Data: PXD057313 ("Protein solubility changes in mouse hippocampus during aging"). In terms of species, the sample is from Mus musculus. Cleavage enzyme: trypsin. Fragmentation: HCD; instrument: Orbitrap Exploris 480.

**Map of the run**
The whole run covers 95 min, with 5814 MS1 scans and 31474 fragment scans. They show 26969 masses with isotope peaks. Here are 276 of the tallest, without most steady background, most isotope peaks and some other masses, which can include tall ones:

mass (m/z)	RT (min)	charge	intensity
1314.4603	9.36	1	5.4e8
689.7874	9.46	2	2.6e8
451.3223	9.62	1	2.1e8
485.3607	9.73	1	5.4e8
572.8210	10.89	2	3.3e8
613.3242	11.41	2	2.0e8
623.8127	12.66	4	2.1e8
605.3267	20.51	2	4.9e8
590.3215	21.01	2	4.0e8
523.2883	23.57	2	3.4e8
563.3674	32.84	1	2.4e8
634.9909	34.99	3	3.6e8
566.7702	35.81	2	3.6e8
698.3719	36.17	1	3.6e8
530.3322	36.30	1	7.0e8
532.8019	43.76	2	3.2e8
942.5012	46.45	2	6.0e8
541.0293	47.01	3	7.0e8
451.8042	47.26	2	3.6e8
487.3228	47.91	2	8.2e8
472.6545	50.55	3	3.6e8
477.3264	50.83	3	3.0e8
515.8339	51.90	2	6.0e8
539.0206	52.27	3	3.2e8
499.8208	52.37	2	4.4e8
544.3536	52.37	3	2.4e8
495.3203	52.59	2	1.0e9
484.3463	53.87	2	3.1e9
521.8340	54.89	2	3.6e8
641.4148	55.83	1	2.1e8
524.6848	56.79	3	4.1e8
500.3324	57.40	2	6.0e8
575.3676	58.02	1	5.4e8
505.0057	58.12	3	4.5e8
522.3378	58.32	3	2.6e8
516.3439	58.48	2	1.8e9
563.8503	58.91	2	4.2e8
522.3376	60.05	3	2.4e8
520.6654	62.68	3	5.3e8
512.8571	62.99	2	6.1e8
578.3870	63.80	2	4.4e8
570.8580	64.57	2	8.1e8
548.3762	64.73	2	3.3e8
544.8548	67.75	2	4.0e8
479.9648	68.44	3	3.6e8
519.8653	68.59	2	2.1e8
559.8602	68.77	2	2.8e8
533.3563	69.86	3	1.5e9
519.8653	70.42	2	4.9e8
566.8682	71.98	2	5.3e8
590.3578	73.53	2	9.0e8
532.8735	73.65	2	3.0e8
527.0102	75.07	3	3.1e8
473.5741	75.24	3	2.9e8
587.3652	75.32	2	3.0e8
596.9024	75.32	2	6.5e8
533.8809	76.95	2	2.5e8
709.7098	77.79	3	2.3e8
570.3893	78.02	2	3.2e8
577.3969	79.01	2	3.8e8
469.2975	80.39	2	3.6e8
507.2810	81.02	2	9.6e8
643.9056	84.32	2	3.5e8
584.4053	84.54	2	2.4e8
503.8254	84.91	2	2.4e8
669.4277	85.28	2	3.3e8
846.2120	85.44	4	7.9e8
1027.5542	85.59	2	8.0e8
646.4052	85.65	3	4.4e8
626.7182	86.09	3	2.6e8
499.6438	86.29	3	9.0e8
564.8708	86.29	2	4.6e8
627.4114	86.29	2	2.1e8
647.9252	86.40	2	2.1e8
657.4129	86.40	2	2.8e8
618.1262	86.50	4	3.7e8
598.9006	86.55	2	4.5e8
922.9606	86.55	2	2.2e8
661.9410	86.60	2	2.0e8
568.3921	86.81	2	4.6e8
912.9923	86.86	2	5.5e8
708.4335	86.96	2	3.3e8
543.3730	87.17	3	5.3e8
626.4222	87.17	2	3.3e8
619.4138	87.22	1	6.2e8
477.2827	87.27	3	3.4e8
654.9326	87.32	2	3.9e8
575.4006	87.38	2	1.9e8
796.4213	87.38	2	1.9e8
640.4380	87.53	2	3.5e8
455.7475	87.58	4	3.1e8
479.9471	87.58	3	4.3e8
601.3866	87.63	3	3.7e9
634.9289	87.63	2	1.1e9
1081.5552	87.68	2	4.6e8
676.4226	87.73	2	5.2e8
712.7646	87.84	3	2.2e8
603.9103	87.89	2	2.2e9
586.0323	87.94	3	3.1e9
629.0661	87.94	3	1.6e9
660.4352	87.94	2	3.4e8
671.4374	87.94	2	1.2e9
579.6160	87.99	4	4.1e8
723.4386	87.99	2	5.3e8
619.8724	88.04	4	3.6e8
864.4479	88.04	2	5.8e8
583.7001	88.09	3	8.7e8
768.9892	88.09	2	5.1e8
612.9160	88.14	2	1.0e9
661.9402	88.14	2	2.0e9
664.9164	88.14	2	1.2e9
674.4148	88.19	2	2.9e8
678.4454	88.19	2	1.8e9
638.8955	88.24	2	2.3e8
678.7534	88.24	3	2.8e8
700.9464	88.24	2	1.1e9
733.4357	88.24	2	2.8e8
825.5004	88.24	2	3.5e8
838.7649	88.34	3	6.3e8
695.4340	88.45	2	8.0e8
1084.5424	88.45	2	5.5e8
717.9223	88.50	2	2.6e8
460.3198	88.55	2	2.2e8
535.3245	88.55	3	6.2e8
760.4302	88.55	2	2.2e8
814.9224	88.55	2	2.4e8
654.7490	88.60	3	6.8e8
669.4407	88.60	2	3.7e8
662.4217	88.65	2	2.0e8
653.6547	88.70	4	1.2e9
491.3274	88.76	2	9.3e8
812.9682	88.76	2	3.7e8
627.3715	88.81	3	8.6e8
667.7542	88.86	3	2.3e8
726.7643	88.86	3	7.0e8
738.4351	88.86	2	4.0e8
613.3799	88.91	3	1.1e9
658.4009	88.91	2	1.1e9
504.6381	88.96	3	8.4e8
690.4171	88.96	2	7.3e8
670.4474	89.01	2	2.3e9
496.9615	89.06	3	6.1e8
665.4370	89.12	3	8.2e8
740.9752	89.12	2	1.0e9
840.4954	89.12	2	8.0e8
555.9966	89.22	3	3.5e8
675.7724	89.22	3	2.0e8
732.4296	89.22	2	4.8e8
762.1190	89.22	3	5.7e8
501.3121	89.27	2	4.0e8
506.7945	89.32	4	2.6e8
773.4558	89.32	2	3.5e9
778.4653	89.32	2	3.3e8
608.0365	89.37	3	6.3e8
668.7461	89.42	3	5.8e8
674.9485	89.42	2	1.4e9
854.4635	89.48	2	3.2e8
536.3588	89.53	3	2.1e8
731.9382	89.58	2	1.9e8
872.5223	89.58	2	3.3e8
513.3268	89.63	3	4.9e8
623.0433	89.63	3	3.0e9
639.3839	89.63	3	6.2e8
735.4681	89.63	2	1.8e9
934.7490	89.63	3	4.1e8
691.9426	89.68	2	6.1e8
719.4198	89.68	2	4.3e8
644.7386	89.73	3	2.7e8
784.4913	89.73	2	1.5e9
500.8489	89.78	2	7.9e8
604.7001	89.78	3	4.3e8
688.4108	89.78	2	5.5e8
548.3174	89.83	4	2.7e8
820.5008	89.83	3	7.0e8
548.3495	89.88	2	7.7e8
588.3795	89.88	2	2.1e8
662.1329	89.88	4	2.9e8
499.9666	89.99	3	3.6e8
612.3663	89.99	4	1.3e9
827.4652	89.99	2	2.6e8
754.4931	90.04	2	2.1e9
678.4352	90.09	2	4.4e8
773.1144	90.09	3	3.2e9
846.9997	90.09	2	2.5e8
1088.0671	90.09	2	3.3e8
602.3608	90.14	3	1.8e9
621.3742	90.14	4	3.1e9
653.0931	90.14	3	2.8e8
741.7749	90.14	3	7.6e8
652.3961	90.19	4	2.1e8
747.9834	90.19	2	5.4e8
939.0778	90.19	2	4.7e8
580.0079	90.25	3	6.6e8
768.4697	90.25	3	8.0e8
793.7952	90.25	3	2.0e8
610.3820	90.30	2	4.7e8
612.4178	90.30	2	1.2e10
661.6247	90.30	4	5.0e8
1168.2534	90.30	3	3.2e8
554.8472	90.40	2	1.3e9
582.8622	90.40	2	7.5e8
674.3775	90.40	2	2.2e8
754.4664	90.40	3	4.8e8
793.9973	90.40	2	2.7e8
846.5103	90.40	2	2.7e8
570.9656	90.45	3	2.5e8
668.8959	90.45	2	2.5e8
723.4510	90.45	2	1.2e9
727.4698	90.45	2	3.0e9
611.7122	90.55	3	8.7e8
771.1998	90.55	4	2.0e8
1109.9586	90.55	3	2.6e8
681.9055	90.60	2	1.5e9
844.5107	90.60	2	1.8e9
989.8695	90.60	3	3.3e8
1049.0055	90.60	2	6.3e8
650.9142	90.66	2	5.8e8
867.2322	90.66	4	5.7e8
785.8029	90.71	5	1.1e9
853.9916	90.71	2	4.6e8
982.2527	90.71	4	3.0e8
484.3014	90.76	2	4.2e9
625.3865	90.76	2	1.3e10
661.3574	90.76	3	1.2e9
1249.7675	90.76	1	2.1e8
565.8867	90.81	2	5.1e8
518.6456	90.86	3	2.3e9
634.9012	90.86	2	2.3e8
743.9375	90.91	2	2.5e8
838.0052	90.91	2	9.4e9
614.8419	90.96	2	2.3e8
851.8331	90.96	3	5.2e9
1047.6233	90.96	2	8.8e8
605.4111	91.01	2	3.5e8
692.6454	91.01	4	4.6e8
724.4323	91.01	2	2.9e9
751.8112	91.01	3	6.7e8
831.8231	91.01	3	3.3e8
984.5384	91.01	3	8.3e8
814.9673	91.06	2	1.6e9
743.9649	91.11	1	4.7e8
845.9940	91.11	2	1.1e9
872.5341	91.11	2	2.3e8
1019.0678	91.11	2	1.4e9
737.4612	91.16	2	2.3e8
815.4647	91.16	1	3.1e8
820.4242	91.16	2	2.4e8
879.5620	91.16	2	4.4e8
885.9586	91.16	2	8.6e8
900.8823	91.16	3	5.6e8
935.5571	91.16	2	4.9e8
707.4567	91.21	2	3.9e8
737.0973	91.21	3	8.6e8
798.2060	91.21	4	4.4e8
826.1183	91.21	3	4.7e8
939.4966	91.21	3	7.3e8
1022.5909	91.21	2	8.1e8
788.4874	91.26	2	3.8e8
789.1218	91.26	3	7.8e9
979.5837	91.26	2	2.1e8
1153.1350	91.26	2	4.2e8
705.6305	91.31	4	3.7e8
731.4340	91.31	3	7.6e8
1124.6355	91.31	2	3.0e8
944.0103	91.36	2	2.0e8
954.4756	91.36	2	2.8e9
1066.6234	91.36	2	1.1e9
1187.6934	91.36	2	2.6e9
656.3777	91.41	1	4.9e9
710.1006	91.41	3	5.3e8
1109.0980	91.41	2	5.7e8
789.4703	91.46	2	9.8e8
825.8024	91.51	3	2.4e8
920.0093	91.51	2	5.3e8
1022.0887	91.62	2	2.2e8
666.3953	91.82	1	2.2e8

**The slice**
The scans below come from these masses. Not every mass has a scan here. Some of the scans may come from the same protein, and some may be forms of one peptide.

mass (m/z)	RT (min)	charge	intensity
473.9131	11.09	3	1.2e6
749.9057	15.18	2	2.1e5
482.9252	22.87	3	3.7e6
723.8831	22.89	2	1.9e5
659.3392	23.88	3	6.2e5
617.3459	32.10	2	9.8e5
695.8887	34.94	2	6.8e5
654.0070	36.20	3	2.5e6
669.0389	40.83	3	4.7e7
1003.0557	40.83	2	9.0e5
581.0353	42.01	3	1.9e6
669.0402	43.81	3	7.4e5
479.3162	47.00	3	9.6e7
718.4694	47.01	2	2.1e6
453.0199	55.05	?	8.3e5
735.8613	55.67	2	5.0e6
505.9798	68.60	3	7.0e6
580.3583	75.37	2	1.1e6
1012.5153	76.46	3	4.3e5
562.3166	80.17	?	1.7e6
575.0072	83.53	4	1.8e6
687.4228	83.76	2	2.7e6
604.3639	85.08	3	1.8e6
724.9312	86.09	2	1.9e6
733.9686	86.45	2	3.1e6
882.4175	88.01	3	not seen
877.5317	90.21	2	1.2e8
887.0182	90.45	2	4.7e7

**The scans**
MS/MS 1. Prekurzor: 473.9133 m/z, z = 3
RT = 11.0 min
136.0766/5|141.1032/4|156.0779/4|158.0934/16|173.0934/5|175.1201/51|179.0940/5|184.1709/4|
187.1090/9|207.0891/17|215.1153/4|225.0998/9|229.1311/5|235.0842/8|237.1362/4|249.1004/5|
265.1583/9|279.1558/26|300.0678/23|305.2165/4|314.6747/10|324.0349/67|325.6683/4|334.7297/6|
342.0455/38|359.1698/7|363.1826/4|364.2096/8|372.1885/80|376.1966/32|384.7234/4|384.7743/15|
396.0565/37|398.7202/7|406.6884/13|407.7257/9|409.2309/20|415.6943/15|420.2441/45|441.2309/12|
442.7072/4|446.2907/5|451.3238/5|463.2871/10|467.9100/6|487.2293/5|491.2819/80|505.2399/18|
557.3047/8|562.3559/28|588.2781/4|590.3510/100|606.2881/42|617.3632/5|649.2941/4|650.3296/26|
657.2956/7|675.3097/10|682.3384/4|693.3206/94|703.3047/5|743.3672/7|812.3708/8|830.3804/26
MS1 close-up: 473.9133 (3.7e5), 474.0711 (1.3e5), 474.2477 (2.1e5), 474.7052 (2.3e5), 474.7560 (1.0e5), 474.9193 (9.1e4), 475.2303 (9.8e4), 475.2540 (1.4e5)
Hits:
#1 [+304.2071]-DAVHSTEGSGR (high)
From: Inactive tyrosine-protein kinase PRAG1 (Prag1, Q571I4)
What each peak is: 158.0934 = y1-NH3+ | 175.1201 = y1+ | 207.0891 = internal-HS-H2O | 215.1153 = y2-NH3+ | 225.0998 = internal-HS | 237.1362 = internal-VH | 305.2165 = whole tag | 359.1698 = y4-NH3+ | 364.2096 = b4++ | 376.1966 = y4+ | 398.7202 = b5-H2O++ | 406.6884 = y8-H2O++ | 407.7257 = b5++ | 415.6943 = y8++ | 420.2441 = b1+ | 463.2871 = a2+ | 467.9100 = prec-H2O+++ | 487.2293 = y5-H2O+ | 491.2819 = b2+ | 505.2399 = y5+ | 562.3559 = a3+ | 588.2781 = y6-H2O+ | 590.3510 = b3+ | 606.2881 = y6+ | 675.3097 = y7-H2O+ | 693.3206 = y7+ | 812.3708 = y8-H2O+ | 830.3804 = y8+

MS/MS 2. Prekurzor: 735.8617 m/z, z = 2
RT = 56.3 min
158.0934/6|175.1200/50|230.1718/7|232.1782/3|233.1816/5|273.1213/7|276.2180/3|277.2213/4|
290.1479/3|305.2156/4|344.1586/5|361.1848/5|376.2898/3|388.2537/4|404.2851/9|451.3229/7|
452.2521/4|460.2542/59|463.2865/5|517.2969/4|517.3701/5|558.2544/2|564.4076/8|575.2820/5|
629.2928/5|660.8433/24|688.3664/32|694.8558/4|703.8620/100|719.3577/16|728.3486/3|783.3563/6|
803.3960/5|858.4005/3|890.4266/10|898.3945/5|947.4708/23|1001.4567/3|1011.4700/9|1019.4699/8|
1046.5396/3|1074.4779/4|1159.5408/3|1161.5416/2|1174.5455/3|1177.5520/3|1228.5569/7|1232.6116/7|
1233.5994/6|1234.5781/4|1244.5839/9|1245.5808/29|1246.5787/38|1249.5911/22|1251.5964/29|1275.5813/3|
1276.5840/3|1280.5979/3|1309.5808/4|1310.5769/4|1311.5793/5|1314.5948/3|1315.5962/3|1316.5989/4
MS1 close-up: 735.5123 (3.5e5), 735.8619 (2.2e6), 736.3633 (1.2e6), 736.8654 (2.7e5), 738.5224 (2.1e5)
Hits:
#1 [+304.2071]-M[+15.9949]ESDLDVADR (high)
From: Synaptosomal-associated protein 47 (Snap47, Q8R570)
What each peak is: 158.0934 = y1-NH3+ | 175.1200 = y1+ | 273.1213 = y2-NH3+ | 290.1479 = y2+ | 305.2156 = whole tag | 344.1586 = y3-NH3+ | 361.1848 = y3+ | 452.2521 = b1+ | 460.2542 = y4+ | 517.2969 = b2-CH4SO+ | 558.2544 = y5-NH3+ | 575.2820 = y5+ | 688.3664 = y6+ | 703.8620 = prec-CH4SO++ | 719.3577 = b4-CH4SO+ | 783.3563 = b4+ | 803.3960 = y7+ | 890.4266 = y8+ | 947.4708 = b6-CH4SO+ | 1001.4567 = y9-H2O+ | 1011.4700 = b6+ | 1019.4699 = y9+ | 1046.5396 = b7-CH4SO+ | 1232.6116 = b9-CH4SO+

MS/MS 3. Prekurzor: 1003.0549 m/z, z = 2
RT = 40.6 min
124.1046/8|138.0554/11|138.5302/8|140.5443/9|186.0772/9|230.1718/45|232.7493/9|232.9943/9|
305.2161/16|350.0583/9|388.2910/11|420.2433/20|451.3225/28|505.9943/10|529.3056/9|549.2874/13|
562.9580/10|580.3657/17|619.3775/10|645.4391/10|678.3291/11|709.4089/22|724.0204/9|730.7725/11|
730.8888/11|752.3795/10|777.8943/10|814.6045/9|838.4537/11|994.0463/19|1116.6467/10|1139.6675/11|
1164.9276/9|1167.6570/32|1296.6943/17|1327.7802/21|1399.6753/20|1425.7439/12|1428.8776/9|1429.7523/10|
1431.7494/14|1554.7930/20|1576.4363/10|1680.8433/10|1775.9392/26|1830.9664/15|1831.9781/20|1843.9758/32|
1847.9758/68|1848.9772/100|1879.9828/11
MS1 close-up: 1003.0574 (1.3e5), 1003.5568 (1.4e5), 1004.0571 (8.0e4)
Hits:
#1 [+304.2071]-DEEGK[+304.2071]EEEK[+304.2071] (high)
From: Calnexin (Canx, P35564)
What each peak is: 305.2161 = whole tag | 420.2433 = b1+ | 451.3225 = y1+ | 549.2874 = b2+ | 580.3657 = y2+ | 619.3775 = internal-EGK[+304.2071] | 678.3291 = b3+ | 709.4089 = y3+ | 777.8943 = b8++ | 838.4537 = y4+ | 994.0463 = prec-H2O++ | 1139.6675 = a5+ | 1167.6570 = b5+ | 1296.6943 = b6+ | 1327.7802 = y6+ | 1425.7439 = b7+ | 1554.7930 = b8+

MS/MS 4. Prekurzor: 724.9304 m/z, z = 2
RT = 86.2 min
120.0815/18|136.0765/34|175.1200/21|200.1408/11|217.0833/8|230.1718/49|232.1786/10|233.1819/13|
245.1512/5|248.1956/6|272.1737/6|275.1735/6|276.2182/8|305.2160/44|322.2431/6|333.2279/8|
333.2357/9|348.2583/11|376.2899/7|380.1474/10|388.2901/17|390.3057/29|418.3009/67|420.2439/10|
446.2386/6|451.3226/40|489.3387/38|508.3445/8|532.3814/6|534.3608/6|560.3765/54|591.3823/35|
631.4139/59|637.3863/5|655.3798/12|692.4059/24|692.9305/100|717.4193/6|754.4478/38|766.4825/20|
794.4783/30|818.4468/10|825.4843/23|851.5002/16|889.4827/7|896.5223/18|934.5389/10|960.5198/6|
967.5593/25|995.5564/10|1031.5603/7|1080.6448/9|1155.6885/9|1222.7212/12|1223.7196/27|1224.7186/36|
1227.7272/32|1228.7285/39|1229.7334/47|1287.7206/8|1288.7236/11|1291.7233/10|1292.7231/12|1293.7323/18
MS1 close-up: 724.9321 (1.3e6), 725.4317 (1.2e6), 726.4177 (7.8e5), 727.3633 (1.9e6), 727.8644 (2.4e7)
Hits:
#1 [+304.2071]-LAAAYGM[+15.9949]K[+304.2071] (high)
From: Ras-related protein Rab-39B (Rab39b, Q8BHC1)
What each peak is: 136.0765 = Imm-Y | 305.2160 = whole tag | 390.3057 = a1+ | 418.3009 = b1+ | 451.3226 = y1+ | 489.3387 = b2+ | 532.3814 = a3+ | 534.3608 = y2-CH4SO+ | 560.3765 = b3+ | 591.3823 = y3-CH4SO+ | 631.4139 = b4+ | 655.3798 = y3+ | 692.9305 = prec-CH4SO++ | 754.4478 = y4-CH4SO+ | 766.4825 = a5+ | 794.4783 = b5+ | 818.4468 = y4+ | 825.4843 = y5-CH4SO+ | 851.5002 = b6+ | 889.4827 = y5+ | 896.5223 = y6-CH4SO+ | 934.5389 = b7-CH4SO+ | 960.5198 = y6+ | 967.5593 = y7-CH4SO+ | 1031.5603 = y7+

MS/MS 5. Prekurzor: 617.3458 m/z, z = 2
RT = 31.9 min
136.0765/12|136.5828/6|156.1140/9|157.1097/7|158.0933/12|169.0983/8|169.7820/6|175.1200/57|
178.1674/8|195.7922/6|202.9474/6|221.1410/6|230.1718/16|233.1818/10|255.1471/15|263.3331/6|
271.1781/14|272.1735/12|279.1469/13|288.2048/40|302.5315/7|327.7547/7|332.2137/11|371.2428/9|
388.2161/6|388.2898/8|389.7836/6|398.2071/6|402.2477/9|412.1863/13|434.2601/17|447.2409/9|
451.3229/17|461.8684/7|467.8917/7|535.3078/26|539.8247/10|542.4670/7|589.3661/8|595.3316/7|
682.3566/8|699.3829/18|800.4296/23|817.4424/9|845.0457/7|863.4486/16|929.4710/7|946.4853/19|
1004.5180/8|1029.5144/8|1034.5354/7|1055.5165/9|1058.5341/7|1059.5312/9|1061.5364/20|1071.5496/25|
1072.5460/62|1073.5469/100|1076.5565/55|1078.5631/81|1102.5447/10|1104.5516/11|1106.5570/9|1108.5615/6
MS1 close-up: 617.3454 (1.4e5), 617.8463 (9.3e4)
Hits:
#1 [+304.2071]-ETPQGELR (fairly high)
From: SH3 domain-binding protein 5-like (Sh3bp5l, Q99LH9)
What each peak is: 157.1097 = y1-H2O+ | 158.0933 = y1-NH3+ | 175.1200 = y1+ | 271.1781 = y2-NH3+ | 288.2048 = y2+ | 412.1863 = internal-PQGE | 434.2601 = b1+ | 535.3078 = b2+ | 682.3566 = y6-NH3+ | 699.3829 = y6+ | 800.4296 = y7+ | 817.4424 = b5+ | 946.4853 = b6+

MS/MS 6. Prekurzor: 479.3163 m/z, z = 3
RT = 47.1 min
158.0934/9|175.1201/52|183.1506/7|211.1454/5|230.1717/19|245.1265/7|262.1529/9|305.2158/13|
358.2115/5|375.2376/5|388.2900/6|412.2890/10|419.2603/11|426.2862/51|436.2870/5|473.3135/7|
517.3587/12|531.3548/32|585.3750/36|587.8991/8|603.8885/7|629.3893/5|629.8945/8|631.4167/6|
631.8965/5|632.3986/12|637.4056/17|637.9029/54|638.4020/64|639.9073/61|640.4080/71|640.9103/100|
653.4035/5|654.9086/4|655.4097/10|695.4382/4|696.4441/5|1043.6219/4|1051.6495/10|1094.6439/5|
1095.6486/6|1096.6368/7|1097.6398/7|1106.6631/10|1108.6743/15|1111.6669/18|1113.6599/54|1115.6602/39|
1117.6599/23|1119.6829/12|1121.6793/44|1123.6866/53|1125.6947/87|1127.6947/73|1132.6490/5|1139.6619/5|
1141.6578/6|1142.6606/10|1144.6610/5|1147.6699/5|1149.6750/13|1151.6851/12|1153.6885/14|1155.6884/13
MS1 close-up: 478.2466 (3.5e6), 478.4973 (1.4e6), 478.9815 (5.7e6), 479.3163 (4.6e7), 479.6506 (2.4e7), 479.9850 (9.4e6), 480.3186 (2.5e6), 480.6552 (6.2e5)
Hits:
#1 [+304.2071]-NK[+304.2071]PLISR (high)
From: Plasma membrane calcium-transporting ATPase 2 (Atp2b2, Q9R0K7) (or a close relative)
What each peak is: 158.0934 = y1-NH3+ | 175.1201 = y1+ | 245.1265 = y2-NH3+ | 262.1529 = y2+ | 305.2158 = whole tag | 358.2115 = y3-NH3+ | 375.2376 = y3+ | 419.2603 = b1+ | 426.2862 = b2++ | 473.3135 = prec-H2O+++ | 531.3548 = b4++ | 585.3750 = y5+ | 587.8991 = b5++ | 631.4167 = b6++

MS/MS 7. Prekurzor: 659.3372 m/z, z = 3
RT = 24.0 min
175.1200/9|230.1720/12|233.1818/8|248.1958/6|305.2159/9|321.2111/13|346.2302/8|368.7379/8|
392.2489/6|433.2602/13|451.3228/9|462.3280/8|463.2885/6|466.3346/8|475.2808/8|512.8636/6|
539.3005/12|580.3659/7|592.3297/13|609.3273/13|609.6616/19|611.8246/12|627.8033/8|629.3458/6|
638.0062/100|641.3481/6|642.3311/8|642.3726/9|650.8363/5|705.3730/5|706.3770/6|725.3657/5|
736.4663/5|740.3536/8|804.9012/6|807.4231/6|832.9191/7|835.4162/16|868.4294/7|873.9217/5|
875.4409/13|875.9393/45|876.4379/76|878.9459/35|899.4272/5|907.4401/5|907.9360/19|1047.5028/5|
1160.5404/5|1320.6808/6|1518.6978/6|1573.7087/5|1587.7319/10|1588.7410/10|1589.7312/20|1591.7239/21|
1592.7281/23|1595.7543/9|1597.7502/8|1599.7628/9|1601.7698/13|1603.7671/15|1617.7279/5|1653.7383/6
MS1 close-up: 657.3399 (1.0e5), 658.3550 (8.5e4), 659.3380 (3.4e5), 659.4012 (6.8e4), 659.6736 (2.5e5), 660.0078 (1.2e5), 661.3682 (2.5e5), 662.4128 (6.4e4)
Hits:
#1 [+304.2071]-SAEGGEM[+15.9949]EEREK[+304.2071] (fairly high)
From: Calcium-transporting ATPase (Atp2b3, Q0VF55)
What each peak is: 305.2159 = whole tag | 368.7379 = y3++ | 392.2489 = b1+ | 433.2602 = y4++ | 451.3228 = y1+ | 463.2885 = b2+ | 580.3659 = y2+ | 592.3297 = b3+ | 638.0062 = prec-CH4SO+++ | 706.3770 = b5+ | 736.4663 = y3+ | 807.4231 = a6+ | 835.4162 = b6+ | 1047.5028 = b8-CH4SO+ | 1320.6808 = y9-CH4SO+

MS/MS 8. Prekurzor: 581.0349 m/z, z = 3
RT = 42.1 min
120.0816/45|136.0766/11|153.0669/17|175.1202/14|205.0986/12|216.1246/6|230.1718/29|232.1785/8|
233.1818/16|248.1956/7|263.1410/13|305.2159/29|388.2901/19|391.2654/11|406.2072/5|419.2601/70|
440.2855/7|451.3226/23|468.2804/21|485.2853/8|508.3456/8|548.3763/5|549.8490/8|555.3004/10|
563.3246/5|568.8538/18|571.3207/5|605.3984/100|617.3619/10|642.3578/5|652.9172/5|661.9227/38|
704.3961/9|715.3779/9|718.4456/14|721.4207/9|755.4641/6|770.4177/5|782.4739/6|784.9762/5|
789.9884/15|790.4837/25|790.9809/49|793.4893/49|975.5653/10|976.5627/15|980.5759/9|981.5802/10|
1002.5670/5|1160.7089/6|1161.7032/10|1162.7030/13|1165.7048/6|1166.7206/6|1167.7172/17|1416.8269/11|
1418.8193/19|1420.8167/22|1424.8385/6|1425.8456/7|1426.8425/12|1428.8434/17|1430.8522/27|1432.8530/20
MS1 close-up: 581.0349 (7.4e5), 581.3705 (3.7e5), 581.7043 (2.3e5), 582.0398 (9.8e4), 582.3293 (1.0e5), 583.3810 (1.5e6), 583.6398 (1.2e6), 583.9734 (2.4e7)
Hits:
#1 [+304.2071]-NPTSK[+304.2071]PGK[+304.2071] (high)
From: Transient receptor potential cation channel subfamily V member 2 (Trpv2, Q9WTR1)
What each peak is: 305.2159 = whole tag | 391.2654 = a1+ | 419.2601 = b1+ | 451.3226 = y1+ | 508.3456 = y2+ | 568.8538 = b5++ | 605.3984 = y3+ | 617.3619 = b3+ | 652.9172 = y7-H2O++ | 661.9227 = y7++ | 704.3961 = b4+ | 718.4456 = internal-PTSK[+304.2071]

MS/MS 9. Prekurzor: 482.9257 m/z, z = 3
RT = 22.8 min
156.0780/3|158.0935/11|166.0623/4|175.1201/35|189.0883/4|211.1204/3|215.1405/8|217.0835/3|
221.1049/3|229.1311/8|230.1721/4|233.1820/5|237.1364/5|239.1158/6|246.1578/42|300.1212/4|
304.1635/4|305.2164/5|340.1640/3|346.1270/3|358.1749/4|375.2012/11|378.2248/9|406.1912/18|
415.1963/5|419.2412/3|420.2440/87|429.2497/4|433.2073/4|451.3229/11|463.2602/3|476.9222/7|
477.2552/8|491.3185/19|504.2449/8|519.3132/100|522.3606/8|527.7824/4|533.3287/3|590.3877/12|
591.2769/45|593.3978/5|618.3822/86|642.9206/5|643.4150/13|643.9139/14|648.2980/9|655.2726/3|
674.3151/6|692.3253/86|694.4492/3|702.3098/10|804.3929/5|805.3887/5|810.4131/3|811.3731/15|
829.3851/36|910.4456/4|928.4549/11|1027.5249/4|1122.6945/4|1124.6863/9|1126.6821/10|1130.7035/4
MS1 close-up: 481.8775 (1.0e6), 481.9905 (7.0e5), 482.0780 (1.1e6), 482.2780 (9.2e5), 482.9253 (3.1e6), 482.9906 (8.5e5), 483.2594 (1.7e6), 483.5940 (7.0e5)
Hits:
#1 [+304.2071]-DVVHTSEEAR (high)
From: Exportin-T (Xpot, A0A1W2P7Q6)
What each peak is: 158.0935 = y1-NH3+ | 175.1201 = y1+ | 189.0883 = internal-TS | 211.1204 = internal-HT-CO | 217.0835 = internal-SE | 221.1049 = internal-HT-H2O | 229.1311 = y2-NH3+ | 237.1364 = internal-VH | 239.1158 = internal-HT | 246.1578 = y2+ | 305.2164 = whole tag | 346.1270 = internal-SEE | 358.1749 = y3-NH3+ | 375.2012 = y3+ | 378.2248 = b4++ | 406.1912 = y7-H2O++ | 415.1963 = y7++ | 420.2440 = b1+ | 463.2602 = b6-H2O++ | 476.9222 = prec-H2O+++ | 477.2552 = prec-H2O+++ isotope | 491.3185 = a2+ | 504.2449 = y4+ | 519.3132 = b2+ | 527.7824 = b7-H2O++ | 590.3877 = a3+ | 591.2769 = y5+ | 618.3822 = b3+ | 674.3151 = y6-H2O+ | 692.3253 = y6+ | 811.3731 = y7-H2O+ | 829.3851 = y7+ | 910.4456 = y8-H2O+ | 928.4549 = y8+ | 1027.5249 = y9+

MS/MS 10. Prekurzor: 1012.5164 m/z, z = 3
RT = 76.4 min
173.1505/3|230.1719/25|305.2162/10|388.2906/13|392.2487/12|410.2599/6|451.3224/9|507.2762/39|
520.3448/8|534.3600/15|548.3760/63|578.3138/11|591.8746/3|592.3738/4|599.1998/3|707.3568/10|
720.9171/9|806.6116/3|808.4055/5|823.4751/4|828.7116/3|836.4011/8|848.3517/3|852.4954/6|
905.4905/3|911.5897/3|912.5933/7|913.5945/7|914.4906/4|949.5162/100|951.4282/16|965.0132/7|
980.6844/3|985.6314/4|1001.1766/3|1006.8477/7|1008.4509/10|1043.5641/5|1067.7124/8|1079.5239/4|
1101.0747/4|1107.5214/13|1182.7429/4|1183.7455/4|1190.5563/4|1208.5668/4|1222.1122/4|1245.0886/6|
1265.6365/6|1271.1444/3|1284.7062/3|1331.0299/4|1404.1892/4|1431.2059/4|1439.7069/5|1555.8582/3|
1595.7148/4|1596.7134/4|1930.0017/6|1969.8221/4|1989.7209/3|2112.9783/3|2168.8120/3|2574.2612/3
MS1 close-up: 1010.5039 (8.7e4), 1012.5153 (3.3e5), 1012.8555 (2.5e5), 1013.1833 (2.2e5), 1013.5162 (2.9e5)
Hits:
#1 [+304.2071]-SDAEEDGVTGSQDEEDSK[+304.2071]PK[+304.2071] (high)
From: Calnexin (Canx, P35564)
What each peak is: 305.2162 = whole tag | 392.2487 = b1+ | 451.3224 = y1+ | 507.2762 = b2+ | 520.3448 = internal-SK[+304.2071] | 534.3600 = y4++ | 548.3760 = y2+ | 578.3138 = b3+ | 591.8746 = y5++ | 592.3738 = y5++ isotope | 707.3568 = b4+ | 720.9171 = y7++ | 808.4055 = a5+ | 836.4011 = b5+ | 905.4905 = y11-H2O++ | 914.4906 = y11++ | 951.4282 = b6+ | 965.0132 = y12++ | 980.6844 = y3+ | 1006.8477 = prec-NH3+++ | 1008.4509 = b7+ | 1067.7124 = y4+ | 1079.5239 = a8+ | 1107.5214 = b8+ | 1182.7429 = y5+ | 1183.7455 = y5+ isotope | 1190.5563 = b9-H2O+ | 1208.5668 = b9+ | 1555.8582 = y8+ | 1595.7148 = b13+ | 1596.7134 = b13+ isotope

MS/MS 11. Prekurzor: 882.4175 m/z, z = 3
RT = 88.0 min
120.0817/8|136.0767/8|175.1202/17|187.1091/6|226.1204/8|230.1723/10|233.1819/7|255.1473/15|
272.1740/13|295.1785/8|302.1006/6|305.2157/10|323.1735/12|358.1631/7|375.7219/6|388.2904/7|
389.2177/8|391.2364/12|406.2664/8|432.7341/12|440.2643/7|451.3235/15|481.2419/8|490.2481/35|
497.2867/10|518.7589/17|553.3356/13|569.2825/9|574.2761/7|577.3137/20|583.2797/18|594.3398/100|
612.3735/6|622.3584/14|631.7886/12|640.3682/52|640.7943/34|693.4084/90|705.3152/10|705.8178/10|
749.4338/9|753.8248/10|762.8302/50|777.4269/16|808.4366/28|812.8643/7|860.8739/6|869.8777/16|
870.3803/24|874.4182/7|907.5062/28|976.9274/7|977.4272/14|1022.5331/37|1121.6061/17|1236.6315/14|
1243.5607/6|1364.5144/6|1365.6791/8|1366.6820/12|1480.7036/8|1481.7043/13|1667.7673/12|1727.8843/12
Hits:
#1 [+304.2071]-TFSHSDGEDEDVDVDVPGPAPR (high)
From: High affinity cAMP-specific and IBMX-insensitive 3',5'-cyclic phosphodiesterase 8A (Pde8a, O88502)
What each peak is: 120.0817 = Imm-F | 175.1202 = y1+ | 226.1204 = internal-GPA | 255.1473 = y2-NH3+ | 272.1740 = y2+ | 302.1006 = internal-DGE | 305.2157 = whole tag | 323.1735 = internal-PGPA | 389.2177 = b4++ | 406.2664 = b1+ | 432.7341 = b5++ | 440.2643 = y4+ | 481.2419 = b6-H2O++ | 490.2481 = b6++ | 497.2867 = y5+ | 518.7589 = b7++ | 553.3356 = b2+ | 574.2761 = b8-H2O++ | 577.3137 = y6-NH3+ | 583.2797 = b8++ | 594.3398 = y6+ | 612.3735 = a3+ | 622.3584 = b3-H2O+ | 631.7886 = b9-H2O++ | 640.3682 = b3+ | 640.7943 = b9++ | 693.4084 = y7+ | 705.3152 = b10++ | 705.8178 = b10++ isotope | 749.4338 = a4+ | 753.8248 = b11-H2O++ | 762.8302 = b11++ | 777.4269 = b4+ | 808.4366 = y8+ | 860.8739 = b13-H2O++ | 869.8777 = b13++ | 870.3803 = b13++ isotope | 907.5062 = y9+ | 976.9274 = b15++ | 977.4272 = b15++ isotope | 1022.5331 = y10+ | 1121.6061 = y11+ | 1236.6315 = y12+ | 1365.6791 = y13+ | 1366.6820 = y13+ isotope | 1480.7036 = y14+ | 1481.7043 = y14+ isotope

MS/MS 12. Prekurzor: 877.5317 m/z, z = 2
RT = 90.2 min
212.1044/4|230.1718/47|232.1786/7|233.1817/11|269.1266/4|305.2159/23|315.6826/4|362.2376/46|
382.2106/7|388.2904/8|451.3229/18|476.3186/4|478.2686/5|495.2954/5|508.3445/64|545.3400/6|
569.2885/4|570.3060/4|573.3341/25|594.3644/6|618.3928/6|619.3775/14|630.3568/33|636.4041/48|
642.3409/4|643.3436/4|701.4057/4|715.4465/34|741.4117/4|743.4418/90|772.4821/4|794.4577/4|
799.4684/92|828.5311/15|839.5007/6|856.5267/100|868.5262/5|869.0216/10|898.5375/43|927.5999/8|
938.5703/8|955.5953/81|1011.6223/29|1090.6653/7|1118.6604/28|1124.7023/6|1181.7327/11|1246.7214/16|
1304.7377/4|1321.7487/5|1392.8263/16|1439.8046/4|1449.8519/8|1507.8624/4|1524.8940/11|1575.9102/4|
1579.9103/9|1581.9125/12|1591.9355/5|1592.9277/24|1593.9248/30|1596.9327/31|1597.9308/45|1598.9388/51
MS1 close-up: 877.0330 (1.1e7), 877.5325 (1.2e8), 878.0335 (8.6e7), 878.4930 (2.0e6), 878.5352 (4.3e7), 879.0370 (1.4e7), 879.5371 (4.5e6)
Hits:
#1 [+304.2071]-GPNGLLVYQGK[+304.2071] (high)
From: NADH-cytochrome b5 reductase 3 (Cyb5r3, Q9DCN2)
What each peak is: 212.1044 = internal-PN | 269.1266 = internal-PNG | 305.2159 = whole tag | 362.2376 = b1+ | 382.2106 = internal-PNGL | 451.3229 = y1+ | 495.2954 = internal-PNGLL | 508.3445 = y2+ | 545.3400 = a3+ | 573.3341 = b3+ | 594.3644 = internal-PNGLLV | 618.3928 = y3-H2O+ | 619.3775 = y3-NH3+ | 630.3568 = b4+ | 636.4041 = y3+ | 715.4465 = a5+ | 743.4418 = b5+ | 799.4684 = y4+ | 828.5311 = a6+ | 839.5007 = b6-NH3+ | 856.5267 = b6+ | 868.5262 = prec-H2O++ | 869.0216 = prec-NH3++ | 898.5375 = y5+ | 927.5999 = a7+ | 938.5703 = b7-NH3+ | 955.5953 = b7+ | 1011.6223 = y6+ | 1090.6653 = a8+ | 1118.6604 = b8+ | 1124.7023 = y7+ | 1181.7327 = y8+ | 1246.7214 = b9+ | 1392.8263 = y10+

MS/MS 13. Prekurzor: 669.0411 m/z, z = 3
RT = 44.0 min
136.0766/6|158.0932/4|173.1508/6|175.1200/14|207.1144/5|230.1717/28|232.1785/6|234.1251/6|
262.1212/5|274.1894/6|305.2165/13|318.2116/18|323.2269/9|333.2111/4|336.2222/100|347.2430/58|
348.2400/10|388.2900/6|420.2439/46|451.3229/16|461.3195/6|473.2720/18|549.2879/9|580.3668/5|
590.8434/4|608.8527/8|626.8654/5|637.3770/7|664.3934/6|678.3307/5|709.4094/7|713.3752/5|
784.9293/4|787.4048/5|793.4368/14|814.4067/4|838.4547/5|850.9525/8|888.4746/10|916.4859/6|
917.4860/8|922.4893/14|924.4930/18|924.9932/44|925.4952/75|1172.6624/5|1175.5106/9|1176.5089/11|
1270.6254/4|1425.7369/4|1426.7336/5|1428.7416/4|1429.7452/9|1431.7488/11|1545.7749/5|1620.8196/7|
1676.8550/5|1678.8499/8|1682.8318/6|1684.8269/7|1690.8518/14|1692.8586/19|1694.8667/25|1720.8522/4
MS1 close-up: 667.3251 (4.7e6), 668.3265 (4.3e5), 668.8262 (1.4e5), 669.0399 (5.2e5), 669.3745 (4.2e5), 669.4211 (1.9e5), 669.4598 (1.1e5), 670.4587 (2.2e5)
Same neutral mass as scan 3, in a different charge state, but 3 min later. Shared peaks include scan 3's b1+, b2+, b3+, b7+, y1+, y2+, y3+ and y4+.
Hits:
#1 [+304.2071]-DEEGK[+304.2071]EEEK[+304.2071] (high)
From: Calnexin (Canx, P35564)
What each peak is: 305.2165 = whole tag | 420.2439 = b1+ | 451.3229 = y1+ | 549.2879 = b2+ | 580.3668 = y2+ | 664.3934 = y6++ | 678.3307 = b3+ | 709.4094 = y3+ | 713.3752 = b7++ | 784.9293 = y8-NH3++ | 793.4368 = y8++ | 838.4547 = y4+ | 1425.7369 = b7+ | 1426.7336 = b7+ isotope

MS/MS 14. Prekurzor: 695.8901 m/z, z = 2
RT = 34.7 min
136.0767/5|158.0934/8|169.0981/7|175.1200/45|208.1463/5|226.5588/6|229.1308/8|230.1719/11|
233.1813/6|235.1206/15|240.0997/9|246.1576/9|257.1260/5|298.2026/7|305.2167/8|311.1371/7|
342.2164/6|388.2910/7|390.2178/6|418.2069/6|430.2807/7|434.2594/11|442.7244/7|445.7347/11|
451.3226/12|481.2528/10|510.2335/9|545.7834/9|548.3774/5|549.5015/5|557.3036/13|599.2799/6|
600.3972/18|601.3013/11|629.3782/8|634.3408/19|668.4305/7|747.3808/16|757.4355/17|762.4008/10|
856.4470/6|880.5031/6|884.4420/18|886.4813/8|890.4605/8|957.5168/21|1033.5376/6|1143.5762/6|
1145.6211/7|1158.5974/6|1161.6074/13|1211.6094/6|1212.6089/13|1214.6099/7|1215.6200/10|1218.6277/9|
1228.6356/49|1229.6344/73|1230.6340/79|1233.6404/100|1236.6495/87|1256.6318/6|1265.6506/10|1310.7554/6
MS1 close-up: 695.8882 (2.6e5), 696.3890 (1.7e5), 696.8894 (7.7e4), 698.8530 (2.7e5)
Hits:
#1 [+304.2071]-EAEQQAALAR (high)
From: Smoothelin (Smtn, Q921U8)
What each peak is: 158.0934 = y1-NH3+ | 175.1200 = y1+ | 229.1308 = y2-NH3+ | 246.1576 = y2+ | 305.2167 = whole tag | 342.2164 = y3-NH3+ | 430.2807 = y4+ | 434.2594 = b1+ | 629.3782 = y6+ | 634.3408 = b3+ | 757.4355 = y7+ | 762.4008 = b4+ | 886.4813 = y8+ | 890.4605 = b5+ | 957.5168 = y9+ | 1145.6211 = b8+

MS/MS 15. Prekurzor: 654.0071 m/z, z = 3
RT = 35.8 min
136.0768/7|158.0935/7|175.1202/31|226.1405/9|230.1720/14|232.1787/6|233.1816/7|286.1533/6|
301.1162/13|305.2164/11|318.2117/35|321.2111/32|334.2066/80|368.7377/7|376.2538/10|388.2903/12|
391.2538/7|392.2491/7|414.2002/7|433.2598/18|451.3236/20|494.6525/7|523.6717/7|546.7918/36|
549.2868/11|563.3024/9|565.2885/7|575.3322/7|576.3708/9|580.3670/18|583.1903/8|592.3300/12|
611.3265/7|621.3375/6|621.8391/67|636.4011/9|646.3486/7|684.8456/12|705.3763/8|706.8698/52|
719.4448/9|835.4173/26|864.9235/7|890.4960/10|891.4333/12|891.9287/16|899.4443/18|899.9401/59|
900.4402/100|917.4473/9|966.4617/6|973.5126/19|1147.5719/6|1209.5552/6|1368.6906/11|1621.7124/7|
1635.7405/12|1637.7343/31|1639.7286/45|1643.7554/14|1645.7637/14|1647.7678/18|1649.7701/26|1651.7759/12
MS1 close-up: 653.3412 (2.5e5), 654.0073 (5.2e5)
Compared with scan 7, this peptide measures about 15.99 Da lighter. The peaks in common include that scan's b1+, b3+, b6+, y1+, y2+, y3++ and y4++.
Hits:
#1 [+304.2071]-SAEGGEMEEREK[+304.2071] (fairly high)
From: Calcium-transporting ATPase (Atp2b3, Q0VF55)
What each peak is: 305.2164 = whole tag | 368.7377 = y3++ | 392.2491 = b1+ | 433.2598 = y4++ | 451.3236 = y1+ | 563.3024 = y6++ | 580.3670 = y2+ | 592.3300 = b3+ | 684.8456 = y9++ | 719.4448 = y3-NH3+ | 835.4173 = b6+ | 966.4617 = b7+ | 1368.6906 = y9+

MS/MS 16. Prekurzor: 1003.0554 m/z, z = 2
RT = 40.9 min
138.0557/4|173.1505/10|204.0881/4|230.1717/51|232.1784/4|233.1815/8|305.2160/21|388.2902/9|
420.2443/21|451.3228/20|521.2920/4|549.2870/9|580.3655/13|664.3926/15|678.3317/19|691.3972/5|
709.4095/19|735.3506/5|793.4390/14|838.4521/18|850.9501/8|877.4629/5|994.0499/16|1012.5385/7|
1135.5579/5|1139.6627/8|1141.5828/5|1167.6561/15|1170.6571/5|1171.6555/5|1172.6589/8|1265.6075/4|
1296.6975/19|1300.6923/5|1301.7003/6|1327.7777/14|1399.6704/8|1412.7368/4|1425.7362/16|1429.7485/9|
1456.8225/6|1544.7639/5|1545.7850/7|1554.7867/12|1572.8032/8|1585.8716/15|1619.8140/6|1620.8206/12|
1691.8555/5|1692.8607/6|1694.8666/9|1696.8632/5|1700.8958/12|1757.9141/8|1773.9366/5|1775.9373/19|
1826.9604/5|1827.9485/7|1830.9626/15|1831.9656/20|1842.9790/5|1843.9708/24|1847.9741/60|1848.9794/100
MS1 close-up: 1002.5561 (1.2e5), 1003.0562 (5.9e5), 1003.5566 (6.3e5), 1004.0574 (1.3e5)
Same precursor as scan 3 and at about the same time. Shared peaks include scan 3's b6+, b7+, b8+, y1+, y2+, y3+, y4+ and y6+.
Hits:
#1 [+304.2071]-DEEGK[+304.2071]EEEK[+304.2071] (high)
From: Calnexin (Canx, P35564)
What each peak is: 305.2160 = whole tag | 420.2443 = b1+ | 451.3228 = y1+ | 521.2920 = a2+ | 549.2870 = b2+ | 580.3655 = y2+ | 664.3926 = y6++ | 678.3317 = b3+ | 691.3972 = y3-H2O+ | 709.4095 = y3+ | 735.3506 = b4+ | 793.4390 = y8++ | 838.4521 = y4+ | 994.0499 = prec-H2O++ | 1139.6627 = a5+ | 1167.6561 = b5+ | 1296.6975 = b6+ | 1327.7777 = y6+ | 1425.7362 = b7+ | 1456.8225 = y7+ | 1554.7867 = b8+ | 1585.8716 = y8+

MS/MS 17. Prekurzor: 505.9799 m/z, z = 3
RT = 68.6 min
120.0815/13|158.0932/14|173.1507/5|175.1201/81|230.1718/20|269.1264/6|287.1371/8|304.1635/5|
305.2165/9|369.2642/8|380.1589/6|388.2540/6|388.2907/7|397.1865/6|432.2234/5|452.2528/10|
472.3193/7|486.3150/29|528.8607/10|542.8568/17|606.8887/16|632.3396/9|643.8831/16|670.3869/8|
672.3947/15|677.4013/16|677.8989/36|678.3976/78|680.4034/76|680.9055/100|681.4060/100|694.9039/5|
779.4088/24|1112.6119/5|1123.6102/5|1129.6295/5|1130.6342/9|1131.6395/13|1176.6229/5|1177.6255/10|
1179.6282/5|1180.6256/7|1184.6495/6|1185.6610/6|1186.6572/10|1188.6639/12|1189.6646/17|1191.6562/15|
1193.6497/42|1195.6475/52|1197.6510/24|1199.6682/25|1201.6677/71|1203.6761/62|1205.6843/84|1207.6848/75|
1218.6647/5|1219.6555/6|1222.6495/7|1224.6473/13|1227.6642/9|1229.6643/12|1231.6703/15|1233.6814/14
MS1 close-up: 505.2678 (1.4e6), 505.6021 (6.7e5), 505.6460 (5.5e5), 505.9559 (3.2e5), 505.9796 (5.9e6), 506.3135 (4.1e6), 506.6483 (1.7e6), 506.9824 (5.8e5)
Hits:
#1 [+304.2071]-K[+304.2071]FSLQER (fairly high)
What each peak is: 120.0815 = Imm-F | 158.0932 = y1-NH3+ | 175.1201 = y1+ | 287.1371 = y2-NH3+ | 304.1635 = y2+ | 305.2165 = whole tag | 369.2642 = b1++ | 432.2234 = y3+ | 486.3150 = b3++ | 542.8568 = b4++ | 606.8887 = b5++ | 632.3396 = y5+ | 779.4088 = y6+

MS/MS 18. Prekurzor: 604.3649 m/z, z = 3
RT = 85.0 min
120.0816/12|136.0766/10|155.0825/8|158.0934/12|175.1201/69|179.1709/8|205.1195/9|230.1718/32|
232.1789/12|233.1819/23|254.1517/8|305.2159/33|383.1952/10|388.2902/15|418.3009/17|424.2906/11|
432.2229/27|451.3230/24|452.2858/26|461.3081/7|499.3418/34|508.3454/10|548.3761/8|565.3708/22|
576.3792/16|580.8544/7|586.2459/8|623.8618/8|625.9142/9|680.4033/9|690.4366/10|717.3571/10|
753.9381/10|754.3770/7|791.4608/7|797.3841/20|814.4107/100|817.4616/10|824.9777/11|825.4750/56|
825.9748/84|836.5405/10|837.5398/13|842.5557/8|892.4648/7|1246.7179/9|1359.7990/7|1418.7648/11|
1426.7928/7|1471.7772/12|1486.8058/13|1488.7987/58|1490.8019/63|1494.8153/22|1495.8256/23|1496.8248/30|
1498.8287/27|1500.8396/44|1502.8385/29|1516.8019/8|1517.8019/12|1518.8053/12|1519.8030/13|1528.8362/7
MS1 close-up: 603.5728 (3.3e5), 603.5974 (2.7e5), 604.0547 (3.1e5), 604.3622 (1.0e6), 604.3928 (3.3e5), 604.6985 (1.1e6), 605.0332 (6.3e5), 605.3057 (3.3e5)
Hits:
#1 [+304.2071]-FIK[+304.2071]PGVEQER (high)
From: Transcription elongation factor, mitochondrial (Tefm, Q5SSK3)
What each peak is: 120.0816 = Imm-F | 158.0934 = y1-NH3+ | 175.1201 = y1+ | 254.1517 = internal-PGV | 305.2159 = whole tag | 383.1952 = internal-PGVE | 424.2906 = a1+ | 432.2229 = y3+ | 452.2858 = b1+ | 499.3418 = b3++ | 565.3708 = b2+ | 576.3792 = b5++ | 623.8618 = y8++ | 625.9142 = b6++ | 680.4033 = y9++ | 690.4366 = b7++ | 717.3571 = y6+ | 797.3841 = y7-NH3+ | 814.4107 = y7+ | 1246.7179 = y8+ | 1359.7990 = y9+

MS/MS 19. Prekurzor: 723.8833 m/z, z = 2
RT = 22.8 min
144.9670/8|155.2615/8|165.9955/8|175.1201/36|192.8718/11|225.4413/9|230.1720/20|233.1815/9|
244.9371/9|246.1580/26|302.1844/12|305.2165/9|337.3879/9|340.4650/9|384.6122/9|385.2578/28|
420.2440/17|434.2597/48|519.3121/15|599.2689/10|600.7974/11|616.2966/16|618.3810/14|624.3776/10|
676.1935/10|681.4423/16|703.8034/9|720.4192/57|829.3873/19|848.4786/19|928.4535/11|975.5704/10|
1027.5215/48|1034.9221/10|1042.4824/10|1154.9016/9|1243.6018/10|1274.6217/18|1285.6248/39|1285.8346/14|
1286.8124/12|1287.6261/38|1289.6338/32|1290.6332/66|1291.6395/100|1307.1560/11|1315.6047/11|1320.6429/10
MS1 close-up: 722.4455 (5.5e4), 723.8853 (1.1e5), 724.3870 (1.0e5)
The same neutral mass as scan 9, at another charge and at about the same time. The peaks in common include scan 9's b1+, b2+, b3+, y1+, y2+, y7+, y8+ and y9+.
Hits:
#1 [+304.2071]-DVVHTSEEAR (high)
From: Exportin-T (Xpot, A0A1W2P7Q6)
What each peak is: 175.1201 = y1+ | 246.1580 = y2+ | 305.2165 = whole tag | 420.2440 = b1+ | 519.3121 = b2+ | 618.3810 = b3+ | 829.3873 = y7+ | 928.4535 = y8+ | 1027.5215 = y9+

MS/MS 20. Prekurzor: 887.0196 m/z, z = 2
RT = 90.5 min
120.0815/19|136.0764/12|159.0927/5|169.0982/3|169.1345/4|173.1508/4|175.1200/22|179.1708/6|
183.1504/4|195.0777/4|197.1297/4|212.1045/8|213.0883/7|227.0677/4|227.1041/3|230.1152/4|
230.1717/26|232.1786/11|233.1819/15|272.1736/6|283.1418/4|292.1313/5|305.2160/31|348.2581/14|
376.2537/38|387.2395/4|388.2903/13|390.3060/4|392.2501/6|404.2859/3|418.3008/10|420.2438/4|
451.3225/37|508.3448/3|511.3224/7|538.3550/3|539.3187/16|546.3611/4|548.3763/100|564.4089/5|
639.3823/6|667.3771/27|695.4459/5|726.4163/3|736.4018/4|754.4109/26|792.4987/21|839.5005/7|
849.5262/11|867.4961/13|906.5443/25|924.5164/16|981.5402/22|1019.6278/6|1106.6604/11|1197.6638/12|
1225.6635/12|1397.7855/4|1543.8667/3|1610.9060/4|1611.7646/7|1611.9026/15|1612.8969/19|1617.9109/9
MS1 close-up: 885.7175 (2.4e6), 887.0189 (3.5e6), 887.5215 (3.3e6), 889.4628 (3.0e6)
Hits:
#1 [+304.2071]-AYQSLGGPFPK[+304.2071] (high)
From: Neurosecretory protein VGF (Vgf, Q0VGU4)
What each peak is: 120.0815 = Imm-F | 136.0764 = Imm-Y | 212.1045 = internal-GGP | 292.1313 = internal-YQ | 305.2160 = whole tag | 348.2581 = a1+ | 376.2537 = b1+ | 451.3225 = y1+ | 511.3224 = a2+ | 539.3187 = b2+ | 548.3763 = y2+ | 639.3823 = a3+ | 667.3771 = b3+ | 695.4459 = y3+ | 726.4163 = a4+ | 736.4018 = b4-H2O+ | 754.4109 = b4+ | 792.4987 = y4+ | 839.5005 = a5+ | 849.5262 = y5+ | 867.4961 = b5+ | 906.5443 = y6+ | 924.5164 = b6+ | 981.5402 = b7+ | 1019.6278 = y7+ | 1106.6604 = y8+ | 1197.6638 = a9+ | 1225.6635 = b9+ | 1397.7855 = y10+

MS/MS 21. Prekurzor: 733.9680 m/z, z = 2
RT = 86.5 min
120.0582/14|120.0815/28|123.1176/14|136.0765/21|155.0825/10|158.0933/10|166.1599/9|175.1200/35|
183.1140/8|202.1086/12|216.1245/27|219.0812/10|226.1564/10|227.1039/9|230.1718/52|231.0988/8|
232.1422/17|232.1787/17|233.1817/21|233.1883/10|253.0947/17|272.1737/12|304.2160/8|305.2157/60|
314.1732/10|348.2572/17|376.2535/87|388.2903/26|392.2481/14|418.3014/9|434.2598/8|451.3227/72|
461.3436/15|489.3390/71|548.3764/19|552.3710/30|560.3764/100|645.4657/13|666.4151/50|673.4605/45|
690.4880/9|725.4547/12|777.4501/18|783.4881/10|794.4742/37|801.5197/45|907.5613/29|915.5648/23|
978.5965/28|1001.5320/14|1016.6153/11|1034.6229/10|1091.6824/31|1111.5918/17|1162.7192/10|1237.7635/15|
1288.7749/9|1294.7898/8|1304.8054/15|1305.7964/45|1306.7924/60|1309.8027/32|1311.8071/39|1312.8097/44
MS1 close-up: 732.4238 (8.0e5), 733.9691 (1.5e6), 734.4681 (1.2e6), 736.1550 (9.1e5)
Hits:
#1 [+304.2071]-ALALQNTK[+304.2071] (high)
From: Zinc finger protein 638 (Znf638, Q61464)
What each peak is: 305.2157 = whole tag | 348.2572 = a1+ | 376.2535 = b1+ | 451.3227 = y1+ | 461.3436 = a2+ | 489.3390 = b2+ | 552.3710 = y2+ | 560.3764 = b3+ | 645.4657 = a4+ | 666.4151 = y3+ | 673.4605 = b4+ | 725.4547 = prec-NH3++ | 777.4501 = y4-NH3+ | 794.4742 = y4+ | 801.5197 = b5+ | 907.5613 = y5+ | 915.5648 = b6+ | 978.5965 = y6+ | 1016.6153 = b7+ | 1091.6824 = y7+

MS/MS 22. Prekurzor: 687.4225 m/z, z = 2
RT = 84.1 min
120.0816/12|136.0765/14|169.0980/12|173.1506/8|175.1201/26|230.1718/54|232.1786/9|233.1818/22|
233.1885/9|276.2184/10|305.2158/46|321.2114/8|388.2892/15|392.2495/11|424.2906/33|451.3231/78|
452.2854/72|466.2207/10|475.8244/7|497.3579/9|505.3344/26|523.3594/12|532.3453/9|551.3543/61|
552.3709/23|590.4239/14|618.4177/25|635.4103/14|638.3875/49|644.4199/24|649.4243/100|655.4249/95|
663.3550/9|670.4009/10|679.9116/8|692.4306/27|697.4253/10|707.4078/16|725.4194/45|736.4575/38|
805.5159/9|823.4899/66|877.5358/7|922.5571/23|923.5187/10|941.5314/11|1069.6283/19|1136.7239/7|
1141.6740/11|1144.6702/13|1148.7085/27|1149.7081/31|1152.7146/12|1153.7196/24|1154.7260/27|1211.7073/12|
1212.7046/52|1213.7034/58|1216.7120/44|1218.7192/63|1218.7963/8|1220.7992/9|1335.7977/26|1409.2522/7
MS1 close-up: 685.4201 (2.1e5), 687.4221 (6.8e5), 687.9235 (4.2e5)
Hits:
#1 [+304.2071]-FVSSPTK[+304.2071] (high)
From: Cation-independent mannose-6-phosphate receptor (Igf2r, Q07113)
What each peak is: 120.0816 = Imm-F | 305.2158 = whole tag | 424.2906 = a1+ | 451.3231 = y1+ | 452.2854 = b1+ | 523.3594 = a2+ | 551.3543 = b2+ | 552.3709 = y2+ | 638.3875 = b3+ | 649.4243 = y3+ | 697.4253 = a4+ | 707.4078 = b4-H2O+ | 725.4194 = b4+ | 736.4575 = y4+ | 823.4899 = y5+ | 922.5571 = y6+ | 923.5187 = b6+

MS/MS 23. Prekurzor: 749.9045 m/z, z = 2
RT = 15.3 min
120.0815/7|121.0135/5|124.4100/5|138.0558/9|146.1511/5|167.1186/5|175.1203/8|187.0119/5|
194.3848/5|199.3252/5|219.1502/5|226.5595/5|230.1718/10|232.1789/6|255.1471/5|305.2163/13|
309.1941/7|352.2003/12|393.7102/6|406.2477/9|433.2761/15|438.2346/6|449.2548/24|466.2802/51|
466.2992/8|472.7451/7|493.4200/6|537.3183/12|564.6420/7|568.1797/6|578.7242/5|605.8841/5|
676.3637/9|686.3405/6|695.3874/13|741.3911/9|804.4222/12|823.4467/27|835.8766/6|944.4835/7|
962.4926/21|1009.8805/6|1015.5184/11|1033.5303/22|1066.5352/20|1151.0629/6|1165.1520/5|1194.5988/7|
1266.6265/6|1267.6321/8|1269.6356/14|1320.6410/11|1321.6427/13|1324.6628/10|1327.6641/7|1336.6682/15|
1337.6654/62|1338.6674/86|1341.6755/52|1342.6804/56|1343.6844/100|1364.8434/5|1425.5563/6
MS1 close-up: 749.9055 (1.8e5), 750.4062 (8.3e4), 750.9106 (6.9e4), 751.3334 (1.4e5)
Hits:
#1 [+304.2071]-QNEQASAPPPR (high)
From: 182 kDa tankyrase-1-binding protein (Tnks1bp1, P58871)
What each peak is: 175.1203 = y1+ | 255.1471 = y2-NH3+ | 305.2163 = whole tag | 352.2003 = y3-NH3+ | 433.2761 = b1+ | 449.2548 = y4-NH3+ | 466.2802 = y4+ | 537.3183 = y5+ | 676.3637 = b3+ | 695.3874 = y7+ | 741.3911 = prec-NH3++ | 804.4222 = b4+ | 823.4467 = y8+ | 944.4835 = b6-H2O+ | 962.4926 = b6+ | 1015.5184 = b7-H2O+ | 1033.5303 = b7+ | 1066.5352 = y10+

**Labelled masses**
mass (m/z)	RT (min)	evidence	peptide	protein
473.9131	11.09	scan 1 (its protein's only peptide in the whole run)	[+304.2071]-DAVHSTEGSGR	Prag1 (rests on one peptide)
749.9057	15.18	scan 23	[+304.2071]-QNEQASAPPPR	Tnks1bp1
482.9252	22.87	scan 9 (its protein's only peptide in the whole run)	[+304.2071]-DVVHTSEEAR	Xpot (rests on one peptide)
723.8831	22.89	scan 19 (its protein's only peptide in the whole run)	[+304.2071]-DVVHTSEEAR	Xpot (rests on one peptide)
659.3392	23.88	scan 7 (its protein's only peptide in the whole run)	[+304.2071]-SAEGGEM[+15.9949]EEREK[+304.2071]	Atp2b3 (rests on one peptide)
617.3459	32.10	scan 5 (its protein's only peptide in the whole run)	[+304.2071]-ETPQGELR	Sh3bp5l (rests on one peptide)
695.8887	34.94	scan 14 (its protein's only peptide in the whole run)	[+304.2071]-EAEQQAALAR	Smtn (rests on one peptide)
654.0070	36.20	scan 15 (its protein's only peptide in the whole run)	[+304.2071]-SAEGGEMEEREK[+304.2071]	Atp2b3 (rests on one peptide)
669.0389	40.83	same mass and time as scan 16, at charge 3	[+304.2071]-DEEGK[+304.2071]EEEK[+304.2071]	Canx
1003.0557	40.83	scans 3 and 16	[+304.2071]-DEEGK[+304.2071]EEEK[+304.2071]	Canx
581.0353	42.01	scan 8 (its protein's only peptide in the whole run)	[+304.2071]-NPTSK[+304.2071]PGK[+304.2071]	Trpv2 (rests on one peptide)
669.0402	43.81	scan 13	[+304.2071]-DEEGK[+304.2071]EEEK[+304.2071]	Canx
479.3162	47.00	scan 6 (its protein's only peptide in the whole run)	[+304.2071]-NK[+304.2071]PLISR	Atp2b2 (or a close relative) (rests on one peptide)
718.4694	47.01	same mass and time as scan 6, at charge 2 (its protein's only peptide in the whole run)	[+304.2071]-NK[+304.2071]PLISR	Atp2b2 (or a close relative) (rests on one peptide)
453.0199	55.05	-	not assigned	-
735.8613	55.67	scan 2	[+304.2071]-M[+15.9949]ESDLDVADR	Snap47
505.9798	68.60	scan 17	[+304.2071]-K[+304.2071]FSLQER	-
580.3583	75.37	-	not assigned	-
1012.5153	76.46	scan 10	[+304.2071]-SDAEEDGVTGSQDEEDSK[+304.2071]PK[+304.2071]	Canx
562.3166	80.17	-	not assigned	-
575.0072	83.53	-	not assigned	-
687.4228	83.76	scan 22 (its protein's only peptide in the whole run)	[+304.2071]-FVSSPTK[+304.2071]	Igf2r (rests on one peptide)
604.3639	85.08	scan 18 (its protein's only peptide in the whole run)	[+304.2071]-FIK[+304.2071]PGVEQER	Tefm (rests on one peptide)
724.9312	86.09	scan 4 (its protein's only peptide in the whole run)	[+304.2071]-LAAAYGM[+15.9949]K[+304.2071]	Rab39b (rests on one peptide)
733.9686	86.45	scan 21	[+304.2071]-ALALQNTK[+304.2071]	Znf638
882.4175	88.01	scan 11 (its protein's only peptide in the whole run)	[+304.2071]-TFSHSDGEDEDVDVDVPGPAPR	Pde8a (rests on one peptide)
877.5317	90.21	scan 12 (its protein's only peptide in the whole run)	[+304.2071]-GPNGLLVYQGK[+304.2071]	Cyb5r3 (rests on one peptide)
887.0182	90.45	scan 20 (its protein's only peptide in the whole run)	[+304.2071]-AYQSLGGPFPK[+304.2071]	Vgf (rests on one peptide)

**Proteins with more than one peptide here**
- Scans 3, 10, 13 and 16: 2 peptides of Calnexin (Canx, P35564). These scans cover residues 527-535 and 553-572 of its 591 residues.